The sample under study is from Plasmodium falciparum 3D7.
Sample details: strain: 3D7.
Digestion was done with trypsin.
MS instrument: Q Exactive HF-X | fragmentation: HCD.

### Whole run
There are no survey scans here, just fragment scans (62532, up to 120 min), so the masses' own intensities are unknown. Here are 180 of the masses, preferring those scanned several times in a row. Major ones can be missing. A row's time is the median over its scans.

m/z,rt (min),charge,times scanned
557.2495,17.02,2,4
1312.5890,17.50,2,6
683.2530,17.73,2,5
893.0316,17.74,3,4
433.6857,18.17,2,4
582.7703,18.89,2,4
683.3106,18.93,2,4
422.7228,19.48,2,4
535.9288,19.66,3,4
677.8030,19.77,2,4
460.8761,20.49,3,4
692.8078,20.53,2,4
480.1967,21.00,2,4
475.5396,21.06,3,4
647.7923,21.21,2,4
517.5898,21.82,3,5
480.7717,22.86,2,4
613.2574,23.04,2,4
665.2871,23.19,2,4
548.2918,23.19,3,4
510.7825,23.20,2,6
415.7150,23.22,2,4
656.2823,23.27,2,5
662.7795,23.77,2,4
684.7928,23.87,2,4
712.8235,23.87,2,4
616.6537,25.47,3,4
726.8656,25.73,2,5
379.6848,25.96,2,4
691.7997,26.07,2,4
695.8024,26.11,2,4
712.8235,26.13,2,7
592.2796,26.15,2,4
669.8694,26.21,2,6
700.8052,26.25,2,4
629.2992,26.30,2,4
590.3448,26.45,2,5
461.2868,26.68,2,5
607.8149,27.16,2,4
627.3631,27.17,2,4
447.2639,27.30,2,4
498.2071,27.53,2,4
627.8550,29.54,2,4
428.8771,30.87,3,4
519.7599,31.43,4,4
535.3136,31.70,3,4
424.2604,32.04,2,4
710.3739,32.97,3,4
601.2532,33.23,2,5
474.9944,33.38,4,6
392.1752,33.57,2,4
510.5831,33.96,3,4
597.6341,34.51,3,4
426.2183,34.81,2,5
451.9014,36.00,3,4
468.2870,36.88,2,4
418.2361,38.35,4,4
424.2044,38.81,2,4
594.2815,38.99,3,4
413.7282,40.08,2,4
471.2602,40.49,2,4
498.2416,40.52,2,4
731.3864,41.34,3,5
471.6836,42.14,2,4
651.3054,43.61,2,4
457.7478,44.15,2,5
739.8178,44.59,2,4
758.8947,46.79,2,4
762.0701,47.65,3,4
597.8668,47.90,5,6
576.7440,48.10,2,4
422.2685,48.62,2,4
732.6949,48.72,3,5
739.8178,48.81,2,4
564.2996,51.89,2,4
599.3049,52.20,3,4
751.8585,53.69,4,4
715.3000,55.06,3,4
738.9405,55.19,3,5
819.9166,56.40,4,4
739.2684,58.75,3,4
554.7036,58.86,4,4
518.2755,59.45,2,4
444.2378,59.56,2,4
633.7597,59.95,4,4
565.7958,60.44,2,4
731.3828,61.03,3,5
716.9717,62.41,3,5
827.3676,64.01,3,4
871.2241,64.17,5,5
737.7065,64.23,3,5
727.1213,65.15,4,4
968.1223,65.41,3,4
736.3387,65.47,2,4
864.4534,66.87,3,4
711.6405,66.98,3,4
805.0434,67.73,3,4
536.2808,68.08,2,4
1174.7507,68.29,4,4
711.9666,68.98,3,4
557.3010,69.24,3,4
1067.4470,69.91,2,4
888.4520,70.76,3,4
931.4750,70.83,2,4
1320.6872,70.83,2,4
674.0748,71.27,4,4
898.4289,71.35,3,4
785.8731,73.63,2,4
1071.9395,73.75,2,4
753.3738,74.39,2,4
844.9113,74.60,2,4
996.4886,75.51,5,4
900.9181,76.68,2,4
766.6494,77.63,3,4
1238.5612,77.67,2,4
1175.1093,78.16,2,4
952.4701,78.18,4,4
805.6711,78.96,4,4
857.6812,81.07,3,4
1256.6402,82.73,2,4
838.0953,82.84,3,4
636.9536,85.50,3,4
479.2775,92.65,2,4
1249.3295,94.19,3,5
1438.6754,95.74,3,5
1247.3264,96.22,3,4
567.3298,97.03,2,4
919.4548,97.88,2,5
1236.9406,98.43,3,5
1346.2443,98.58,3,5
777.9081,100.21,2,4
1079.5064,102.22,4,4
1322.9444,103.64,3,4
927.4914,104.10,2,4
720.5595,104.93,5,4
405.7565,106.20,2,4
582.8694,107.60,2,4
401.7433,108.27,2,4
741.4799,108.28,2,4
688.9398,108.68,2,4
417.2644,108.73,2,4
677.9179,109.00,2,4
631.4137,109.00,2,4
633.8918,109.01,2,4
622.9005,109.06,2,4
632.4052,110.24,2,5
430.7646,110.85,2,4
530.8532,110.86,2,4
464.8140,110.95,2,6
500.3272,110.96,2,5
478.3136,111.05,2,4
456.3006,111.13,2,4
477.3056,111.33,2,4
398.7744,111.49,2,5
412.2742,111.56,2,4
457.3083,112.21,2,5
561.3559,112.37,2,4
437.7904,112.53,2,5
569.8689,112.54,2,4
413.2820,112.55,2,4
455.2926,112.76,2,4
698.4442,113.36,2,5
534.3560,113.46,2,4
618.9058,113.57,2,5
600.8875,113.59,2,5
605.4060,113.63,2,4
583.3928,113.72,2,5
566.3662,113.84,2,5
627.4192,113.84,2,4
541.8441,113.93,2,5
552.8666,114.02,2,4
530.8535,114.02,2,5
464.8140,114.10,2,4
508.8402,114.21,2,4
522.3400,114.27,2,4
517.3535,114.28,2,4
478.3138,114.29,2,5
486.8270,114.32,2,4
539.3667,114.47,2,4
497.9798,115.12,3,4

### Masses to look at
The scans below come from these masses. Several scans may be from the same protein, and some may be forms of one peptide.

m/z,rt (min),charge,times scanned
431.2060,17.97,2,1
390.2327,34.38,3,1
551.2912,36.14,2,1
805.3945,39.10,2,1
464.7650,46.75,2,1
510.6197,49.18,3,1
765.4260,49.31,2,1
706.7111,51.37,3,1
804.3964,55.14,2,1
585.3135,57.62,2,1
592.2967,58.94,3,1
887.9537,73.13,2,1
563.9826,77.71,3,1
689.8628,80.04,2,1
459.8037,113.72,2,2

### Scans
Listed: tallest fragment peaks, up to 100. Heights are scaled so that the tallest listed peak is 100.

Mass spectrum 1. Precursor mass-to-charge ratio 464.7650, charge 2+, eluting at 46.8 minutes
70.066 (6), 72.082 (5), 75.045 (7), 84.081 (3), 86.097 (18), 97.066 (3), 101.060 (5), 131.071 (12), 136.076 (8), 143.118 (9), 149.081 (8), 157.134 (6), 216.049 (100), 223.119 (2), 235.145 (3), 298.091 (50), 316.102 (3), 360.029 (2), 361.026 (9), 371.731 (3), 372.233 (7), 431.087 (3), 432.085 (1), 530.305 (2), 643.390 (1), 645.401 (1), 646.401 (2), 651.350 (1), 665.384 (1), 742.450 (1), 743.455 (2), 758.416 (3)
Annotated peaks:
  86.097 immonium L/I
  143.118 a2
  530.305 y4
  643.390 y5
  758.416 y6
First choice: GIDIQNLR
Estimated probability: 0.70
Other contenders: none
From: ATP-dependent RNA helicase (PF3D7_0521700, Q8I3P6), if the peptide is right

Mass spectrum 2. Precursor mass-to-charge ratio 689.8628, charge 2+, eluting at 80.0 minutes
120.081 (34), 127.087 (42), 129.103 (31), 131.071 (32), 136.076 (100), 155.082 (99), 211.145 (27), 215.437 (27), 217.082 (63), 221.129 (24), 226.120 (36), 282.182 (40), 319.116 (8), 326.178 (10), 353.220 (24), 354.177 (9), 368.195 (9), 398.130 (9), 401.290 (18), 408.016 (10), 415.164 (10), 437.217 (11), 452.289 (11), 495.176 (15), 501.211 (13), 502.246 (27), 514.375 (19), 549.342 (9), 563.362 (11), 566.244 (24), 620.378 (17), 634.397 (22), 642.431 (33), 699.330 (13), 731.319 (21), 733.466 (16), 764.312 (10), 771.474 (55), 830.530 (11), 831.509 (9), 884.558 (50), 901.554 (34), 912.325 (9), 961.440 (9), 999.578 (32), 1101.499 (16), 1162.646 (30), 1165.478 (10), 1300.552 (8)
Annotated peaks:
  136.076 immonium Y
  217.082 b2
  401.290 y3
  495.176 b4
  514.375 y4
  642.431 y5
  771.474 y6
  884.558 y7
  999.578 y8
  1162.646 y9
First choice: TDYDLEQIILR
Estimated probability: 0.99
Other contenders: none
From: S-adenosylmethionine synthase (PF3D7_0922200, Q7K6A4)

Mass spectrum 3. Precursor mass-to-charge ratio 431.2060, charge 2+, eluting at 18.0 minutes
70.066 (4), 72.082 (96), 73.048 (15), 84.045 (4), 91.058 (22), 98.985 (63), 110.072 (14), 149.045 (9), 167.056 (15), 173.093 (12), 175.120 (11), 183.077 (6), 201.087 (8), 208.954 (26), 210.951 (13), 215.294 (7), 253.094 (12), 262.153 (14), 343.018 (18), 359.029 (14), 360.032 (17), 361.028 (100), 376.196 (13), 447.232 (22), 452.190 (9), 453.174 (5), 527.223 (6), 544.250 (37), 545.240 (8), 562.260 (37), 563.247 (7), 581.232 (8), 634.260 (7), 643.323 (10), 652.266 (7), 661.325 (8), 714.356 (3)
Annotated peaks:
  72.082 immonium V
  84.045 immonium E-H2O
  173.093 a2
  175.120 y1
  183.077 b2-H2O
  201.087 b2
  376.196 y3
  447.232 y4
  544.250 y5-H2O
  545.240 y5-NH3
  562.260 y5
  643.323 y6-H2O
  661.325 y6
First choice: AEVDASNR
Estimated probability: 0.99
Other contenders: none
From: EMP1 protein (A0A5P1A184)

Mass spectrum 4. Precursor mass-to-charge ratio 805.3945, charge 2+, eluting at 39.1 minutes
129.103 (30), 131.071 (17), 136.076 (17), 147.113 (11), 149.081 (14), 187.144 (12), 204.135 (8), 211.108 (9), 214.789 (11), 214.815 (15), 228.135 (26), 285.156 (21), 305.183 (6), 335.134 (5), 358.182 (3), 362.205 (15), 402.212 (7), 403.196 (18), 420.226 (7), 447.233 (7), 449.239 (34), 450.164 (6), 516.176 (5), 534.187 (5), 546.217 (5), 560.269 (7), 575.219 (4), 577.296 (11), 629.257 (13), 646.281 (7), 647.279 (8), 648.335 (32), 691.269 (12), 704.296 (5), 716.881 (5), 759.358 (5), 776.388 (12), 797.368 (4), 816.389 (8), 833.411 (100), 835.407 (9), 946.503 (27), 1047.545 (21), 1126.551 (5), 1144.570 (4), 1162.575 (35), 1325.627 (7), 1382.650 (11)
Annotated peaks:
  129.103 y1-H2O
  136.076 immonium Y
  147.113 y1
  204.135 y2
  211.108 b2-NH3
  228.135 b2
  285.156 b3
  305.183 y3
  335.134 internal NGY
  362.205 y4
  449.239 y5
  450.164 internal NGYD
  546.217 b5-NH3
  560.269 y6-NH3
  577.296 y6
  646.281 b6-H2O
  648.335 y7
  776.388 y8
  816.389 b8-H2O
  833.411 y9
  946.503 y10
  1047.545 y11
  1144.570 y12-H2O
  1162.575 y12
  1325.627 y13
  1382.650 y14
First choice: LNGYDTIGQAQSGTGK
Estimated probability: 0.99
Other contenders: none
From: RNA helicase (PF3D7_1468700, Q8IKF0)

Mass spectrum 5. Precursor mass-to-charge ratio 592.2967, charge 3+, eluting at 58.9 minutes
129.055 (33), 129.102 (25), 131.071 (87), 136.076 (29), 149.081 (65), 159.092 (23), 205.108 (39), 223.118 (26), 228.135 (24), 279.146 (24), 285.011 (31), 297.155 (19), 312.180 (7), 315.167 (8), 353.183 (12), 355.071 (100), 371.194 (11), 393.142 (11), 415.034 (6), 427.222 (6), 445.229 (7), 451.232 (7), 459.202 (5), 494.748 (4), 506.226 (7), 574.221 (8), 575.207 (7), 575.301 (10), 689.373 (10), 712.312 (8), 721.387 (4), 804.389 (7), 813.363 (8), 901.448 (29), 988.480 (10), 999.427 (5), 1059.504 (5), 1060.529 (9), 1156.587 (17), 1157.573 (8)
Annotated peaks:
  136.076 immonium Y
  228.135 b2
  312.180 y2
  353.183 internal PASP
  393.142 internal NYD
  451.232 y7^2
  494.748 y8^2
  506.226 b4
  689.373 y5
  804.389 y6
  901.448 y7
  988.480 y8
  1059.504 y9
  1156.587 y10
First choice: INYDLPASPDTYIHR
Estimated probability: 0.99
Other contenders: none
From: RNA helicase (PF3D7_1468700, Q8IKF0)

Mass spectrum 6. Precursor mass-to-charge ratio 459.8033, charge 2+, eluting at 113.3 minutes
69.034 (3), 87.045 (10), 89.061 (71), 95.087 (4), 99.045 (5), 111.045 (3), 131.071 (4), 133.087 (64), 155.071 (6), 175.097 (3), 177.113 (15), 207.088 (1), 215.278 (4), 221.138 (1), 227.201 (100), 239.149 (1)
Annotated peaks: -
First choice: unassigned

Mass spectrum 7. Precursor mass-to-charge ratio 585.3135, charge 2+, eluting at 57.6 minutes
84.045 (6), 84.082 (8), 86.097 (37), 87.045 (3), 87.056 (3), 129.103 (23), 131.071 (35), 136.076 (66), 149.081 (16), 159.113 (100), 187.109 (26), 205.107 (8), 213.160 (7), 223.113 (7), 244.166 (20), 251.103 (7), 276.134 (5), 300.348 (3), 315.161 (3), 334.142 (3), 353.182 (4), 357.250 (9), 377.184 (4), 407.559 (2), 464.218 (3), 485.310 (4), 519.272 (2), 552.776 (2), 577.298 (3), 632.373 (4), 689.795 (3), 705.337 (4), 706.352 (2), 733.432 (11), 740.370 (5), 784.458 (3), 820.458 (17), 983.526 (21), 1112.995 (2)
Annotated peaks:
  84.045 immonium Q-NH3
  84.082 immonium K-NH3
  86.097 immonium L/I
  129.103 y1-H2O
  136.076 immonium Y
  159.113 a2
  187.109 b2
  244.166 y2
  251.103 internal YS
  276.134 internal FQ
  357.250 y3
  377.184 internal TFQ
  464.218 internal STFQ
  485.310 y4
  632.373 y5
  733.432 y6
  820.458 y7
  983.526 y8
First choice: SVYSTFQLPK
Estimated probability: 0.99
Other contenders: none
From: 40S ribosomal protein S26 (PF3D7_0217800, O96258)

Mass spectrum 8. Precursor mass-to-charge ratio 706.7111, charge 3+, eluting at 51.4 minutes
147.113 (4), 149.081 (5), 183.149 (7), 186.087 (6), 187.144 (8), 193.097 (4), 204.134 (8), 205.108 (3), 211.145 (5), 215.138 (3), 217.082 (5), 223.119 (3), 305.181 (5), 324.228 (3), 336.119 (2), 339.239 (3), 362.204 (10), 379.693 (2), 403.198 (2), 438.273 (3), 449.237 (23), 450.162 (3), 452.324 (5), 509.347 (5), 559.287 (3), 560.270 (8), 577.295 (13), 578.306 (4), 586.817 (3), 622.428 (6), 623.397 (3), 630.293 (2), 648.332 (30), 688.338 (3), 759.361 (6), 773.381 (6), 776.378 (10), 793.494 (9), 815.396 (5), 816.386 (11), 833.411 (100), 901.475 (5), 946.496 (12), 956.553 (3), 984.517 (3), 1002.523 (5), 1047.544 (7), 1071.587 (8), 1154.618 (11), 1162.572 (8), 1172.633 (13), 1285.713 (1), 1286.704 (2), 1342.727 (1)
Compared with scan 4, the neutral mass is about 508.34 Da heavier. Recurring here: that scan's y4, y5, y6, y7, y9, y10, y11 and y12. Moved by the same mass: that scan's b3 to 793.494 (b8 here).
Annotated peaks:
  147.113 y1
  183.149 internal PI-CO
  186.087 internal GQ
  187.144 internal TI-CO
  204.134 y2
  211.145 internal PI
  215.138 internal TI
  217.082 internal DT
  305.181 y3
  324.228 internal PIL
  336.119 internal GYD
  339.239 internal IKP
  362.204 y4
  379.693 y8-H2O^2
  438.273 internal PILN
  449.237 y5
  450.162 internal NGYD
  452.324 internal IKPI
  509.347 b5
  559.287 y6-H2O
  560.270 y6-NH3
  577.295 y6
  578.306 b11-NH3^2
  586.817 b11^2
  622.428 b6
  648.332 y7
  759.361 y8-NH3
  793.494 b8
  815.396 y9-H2O
  816.386 y9-NH3
  833.411 y9
  946.496 y10
  956.553 b9
  1047.544 y11
  1071.587 b10
  1154.618 b11-H2O
  1162.572 y12
  1172.633 b11
  1285.713 b12
  1342.727 b13
First choice: GIKPILNGYDTIGQAQSGTGK
Estimated probability: 0.99
Other contenders: none
From: RNA helicase (PF3D7_1468700, Q8IKF0)

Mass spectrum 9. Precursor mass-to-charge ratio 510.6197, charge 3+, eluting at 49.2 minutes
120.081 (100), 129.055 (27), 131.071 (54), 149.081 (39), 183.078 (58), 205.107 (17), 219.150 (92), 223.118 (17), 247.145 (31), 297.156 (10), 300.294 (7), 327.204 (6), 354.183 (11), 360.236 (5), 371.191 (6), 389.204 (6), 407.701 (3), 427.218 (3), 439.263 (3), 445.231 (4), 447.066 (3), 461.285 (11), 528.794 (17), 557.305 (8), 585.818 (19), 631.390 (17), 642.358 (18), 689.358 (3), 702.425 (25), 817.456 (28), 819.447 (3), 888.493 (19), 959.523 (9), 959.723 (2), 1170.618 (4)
Annotated peaks:
  120.081 immonium F
  219.150 a2
  247.145 b2
  297.156 internal GPAA
  327.204 internal VLGG
  360.236 y3
  461.285 y4
  528.794 y11^2
  557.305 y12^2
  585.818 y13^2
  631.390 y6
  642.358 b7
  702.425 y7
  817.456 y8
  888.493 y9
  959.523 y10
  1170.618 b13
First choice: FVLGGPAADAGLTGRK
Estimated probability: 0.99
Other contenders: none
From: S-adenosylmethionine synthase (PF3D7_0922200, Q7K6A4)

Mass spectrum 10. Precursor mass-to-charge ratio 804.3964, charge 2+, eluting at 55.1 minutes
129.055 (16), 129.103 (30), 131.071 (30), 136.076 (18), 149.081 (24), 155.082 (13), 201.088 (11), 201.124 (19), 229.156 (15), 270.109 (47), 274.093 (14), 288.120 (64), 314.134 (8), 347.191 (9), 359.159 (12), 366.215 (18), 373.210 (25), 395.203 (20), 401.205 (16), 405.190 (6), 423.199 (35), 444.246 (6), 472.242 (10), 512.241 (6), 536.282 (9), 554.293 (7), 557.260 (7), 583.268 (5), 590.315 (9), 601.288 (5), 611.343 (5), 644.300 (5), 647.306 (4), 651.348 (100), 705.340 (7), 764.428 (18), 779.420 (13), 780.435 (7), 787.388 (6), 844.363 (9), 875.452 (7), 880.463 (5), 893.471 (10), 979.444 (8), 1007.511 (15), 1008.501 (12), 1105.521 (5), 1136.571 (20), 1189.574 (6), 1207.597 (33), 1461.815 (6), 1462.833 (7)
Annotated peaks:
  155.082 b2-H2O
  201.088 internal AE
  229.156 y2
  270.109 b3-H2O
  288.120 b3
  366.215 y3
  373.210 a4
  401.205 b4
  423.199 internal PSTH
  444.246 a5
  472.242 b5
  536.282 y5-H2O
  554.293 y5
  583.268 b6-H2O
  601.288 b6
  651.348 y6
  764.428 y7
  844.363 b8
  875.452 y8-H2O
  893.471 y8
  1007.511 y9
  1136.571 y10
  1189.574 y11-H2O
  1207.597 y11
First choice: ATDIAENELPSTHPI
Estimated probability: 0.99
Other contenders: none
From: 14-3-3 protein I (14-3-3I, C0H4V6)

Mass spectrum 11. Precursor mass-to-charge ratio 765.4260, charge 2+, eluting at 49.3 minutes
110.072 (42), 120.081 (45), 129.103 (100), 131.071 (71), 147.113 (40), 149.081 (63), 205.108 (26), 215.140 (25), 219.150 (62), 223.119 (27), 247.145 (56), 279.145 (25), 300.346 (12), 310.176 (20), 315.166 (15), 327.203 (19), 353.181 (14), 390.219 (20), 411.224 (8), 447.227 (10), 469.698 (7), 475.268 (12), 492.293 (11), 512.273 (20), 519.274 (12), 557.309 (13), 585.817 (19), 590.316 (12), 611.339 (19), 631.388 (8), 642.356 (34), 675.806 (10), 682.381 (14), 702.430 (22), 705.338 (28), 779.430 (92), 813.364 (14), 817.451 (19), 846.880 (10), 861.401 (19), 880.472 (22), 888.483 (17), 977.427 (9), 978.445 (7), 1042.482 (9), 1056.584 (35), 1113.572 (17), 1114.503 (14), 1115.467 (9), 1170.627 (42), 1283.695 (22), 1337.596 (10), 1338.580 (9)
The same neutral mass as scan 9, in a different charge state and at about the same time. Shared peaks include scan 9's b7, b13, y6, y7, y8, y9, y12^2 and y13^2.
Annotated peaks:
  120.081 immonium F
  129.103 y1-H2O
  147.113 y1
  219.150 a2
  247.145 b2
  327.203 internal VLGG
  557.309 y12^2
  585.817 y13^2
  631.388 y6
  642.356 b7
  702.430 y7
  817.451 y8
  888.483 y9
  1056.584 y11
  1170.627 b13
  1283.695 y14
First choice: FVLGGPAADAGLTGRK
Estimated probability: 0.99
Other contenders: none
From: S-adenosylmethionine synthase (PF3D7_0922200, Q7K6A4)

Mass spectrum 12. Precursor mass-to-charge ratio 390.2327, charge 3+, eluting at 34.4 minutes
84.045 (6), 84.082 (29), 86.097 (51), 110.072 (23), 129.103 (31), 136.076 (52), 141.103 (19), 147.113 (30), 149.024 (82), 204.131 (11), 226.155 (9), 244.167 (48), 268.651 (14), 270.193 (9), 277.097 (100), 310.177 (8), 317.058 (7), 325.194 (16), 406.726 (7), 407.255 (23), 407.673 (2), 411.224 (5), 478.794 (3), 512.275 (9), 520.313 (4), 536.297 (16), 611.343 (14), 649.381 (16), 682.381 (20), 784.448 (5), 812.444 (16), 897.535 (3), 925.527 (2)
Annotated peaks:
  84.082 immonium K-NH3
  86.097 immonium L/I
  110.072 immonium H
  129.103 y1-H2O
  136.076 immonium Y
  147.113 y1
  226.155 y2-H2O
  244.167 y2
  268.651 b4^2
  325.194 b5^2
  407.255 internal RIH
  520.313 y4
  536.297 b4
  649.381 b5
  897.535 a7
  925.527 b7
First choice: Q(+0.98)RIHLIYPK
Estimated probability: 0.70
Other contenders: Q(+0.98)RIHLYIPK [0.05]
From: VAC14 domain-containing protein, putative (PF3D7_1225700, Q8I5G0), if the peptide is right

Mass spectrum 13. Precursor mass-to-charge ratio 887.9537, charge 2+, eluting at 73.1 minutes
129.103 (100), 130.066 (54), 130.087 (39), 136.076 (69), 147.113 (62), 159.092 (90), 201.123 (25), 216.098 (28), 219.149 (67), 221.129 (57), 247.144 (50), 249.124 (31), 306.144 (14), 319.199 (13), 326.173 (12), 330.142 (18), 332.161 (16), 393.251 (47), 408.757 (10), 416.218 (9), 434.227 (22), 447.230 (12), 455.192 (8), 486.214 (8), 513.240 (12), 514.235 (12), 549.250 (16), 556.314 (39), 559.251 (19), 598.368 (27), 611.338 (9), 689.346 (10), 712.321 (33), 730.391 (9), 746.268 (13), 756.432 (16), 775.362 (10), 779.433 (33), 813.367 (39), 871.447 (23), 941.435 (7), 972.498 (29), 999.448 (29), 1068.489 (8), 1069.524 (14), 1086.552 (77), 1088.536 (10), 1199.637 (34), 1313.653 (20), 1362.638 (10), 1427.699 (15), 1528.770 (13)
Annotated peaks:
  129.103 y1-H2O
  130.087 y1-NH3
  136.076 immonium Y
  147.113 y1
  201.123 internal SL
  216.098 internal TN
  219.149 a2
  221.129 internal FT-CO
  247.144 b2
  249.124 internal FT
  330.142 internal TNN
  393.251 y3
  556.314 y4
  559.251 b5-NH3
  756.432 y6
  871.447 y7
  972.498 y8
  1069.524 y9-NH3
  1086.552 y9
  1199.637 y10
  1528.770 y13
First choice: VFTNNLNTDSLYFVK
Estimated probability: 0.99
Other contenders: none
From: N-acetyltransferase, GNAT family, putative (PF3D7_1437000, Q8IL96)

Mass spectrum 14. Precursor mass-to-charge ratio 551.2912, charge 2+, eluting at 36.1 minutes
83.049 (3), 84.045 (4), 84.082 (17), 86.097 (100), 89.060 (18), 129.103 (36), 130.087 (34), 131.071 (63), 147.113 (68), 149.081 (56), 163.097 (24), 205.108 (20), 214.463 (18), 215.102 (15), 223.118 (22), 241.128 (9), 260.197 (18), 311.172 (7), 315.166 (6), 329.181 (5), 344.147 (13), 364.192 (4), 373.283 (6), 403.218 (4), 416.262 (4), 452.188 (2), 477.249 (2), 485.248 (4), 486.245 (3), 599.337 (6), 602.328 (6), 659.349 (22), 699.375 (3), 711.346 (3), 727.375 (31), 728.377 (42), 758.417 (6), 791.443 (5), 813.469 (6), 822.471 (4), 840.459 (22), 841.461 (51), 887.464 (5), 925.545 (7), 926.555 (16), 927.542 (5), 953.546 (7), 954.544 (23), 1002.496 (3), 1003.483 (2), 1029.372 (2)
Annotated peaks: -
First choice: unidentified

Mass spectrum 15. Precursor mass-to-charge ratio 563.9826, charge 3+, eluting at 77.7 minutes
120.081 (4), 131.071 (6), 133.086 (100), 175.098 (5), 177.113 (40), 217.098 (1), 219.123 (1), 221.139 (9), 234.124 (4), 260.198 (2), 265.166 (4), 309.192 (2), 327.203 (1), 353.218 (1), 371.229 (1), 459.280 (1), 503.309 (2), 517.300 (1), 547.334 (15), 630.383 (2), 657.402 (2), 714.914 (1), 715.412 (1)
Annotated peaks:
  120.081 immonium F
  234.124 a2
  260.198 y2
  371.229 y3-H2O
  517.300 y4
  630.383 y5
  657.402 y11^2
  714.914 y12^2
  715.412 y12^2 M+1
First choice: NFDLRPGFIIQELK
Estimated probability: 0.90
Other contenders: none
From: S-adenosylmethionine synthase (PF3D7_0922200, Q7K6A4)

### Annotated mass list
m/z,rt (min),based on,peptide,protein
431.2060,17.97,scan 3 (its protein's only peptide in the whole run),AEVDASNR,EMP1 protein (A0A5P1A184) (rests on one peptide)
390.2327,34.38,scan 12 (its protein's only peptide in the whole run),Q(+0.98)RIHLIYPK (uncertain),"VAC14 domain-containing protein, putative (Q8I5G0), if the peptide is right (rests on one peptide)"
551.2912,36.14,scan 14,unknown,-
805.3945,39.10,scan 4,LNGYDTIGQAQSGTGK,RNA helicase (Q8IKF0)
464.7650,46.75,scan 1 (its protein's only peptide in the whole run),GIDIQNLR (uncertain),"ATP-dependent RNA helicase (Q8I3P6), if the peptide is right (rests on one peptide)"
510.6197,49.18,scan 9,FVLGGPAADAGLTGRK,S-adenosylmethionine synthase (Q7K6A4)
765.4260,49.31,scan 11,FVLGGPAADAGLTGRK,S-adenosylmethionine synthase (Q7K6A4)
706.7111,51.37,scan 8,GIKPILNGYDTIGQAQSGTGK,RNA helicase (Q8IKF0)
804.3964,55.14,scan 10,ATDIAENELPSTHPI,14-3-3I
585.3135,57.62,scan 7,SVYSTFQLPK,40S ribosomal protein S26 (O96258)
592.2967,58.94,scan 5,INYDLPASPDTYIHR,RNA helicase (Q8IKF0)
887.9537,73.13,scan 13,VFTNNLNTDSLYFVK,"N-acetyltransferase, GNAT family, putative (Q8IL96)"
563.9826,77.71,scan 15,NFDLRPGFIIQELK,S-adenosylmethionine synthase (Q7K6A4)
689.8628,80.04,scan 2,TDYDLEQIILR,S-adenosylmethionine synthase (Q7K6A4)
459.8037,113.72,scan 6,unknown,-

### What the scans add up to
- Scans 2, 9, 11 and 15: 3 peptides of S-adenosylmethionine synthase (PF3D7_0922200, Q7K6A4). These scans cover residues 246-261 and 339-363 of its 402 residues.
- Scans 4, 5 and 8: 3 peptides of RNA helicase (PF3D7_1468700, Q8IKF0). These scans cover residues 53-73 and 335-349 of its 398 residues.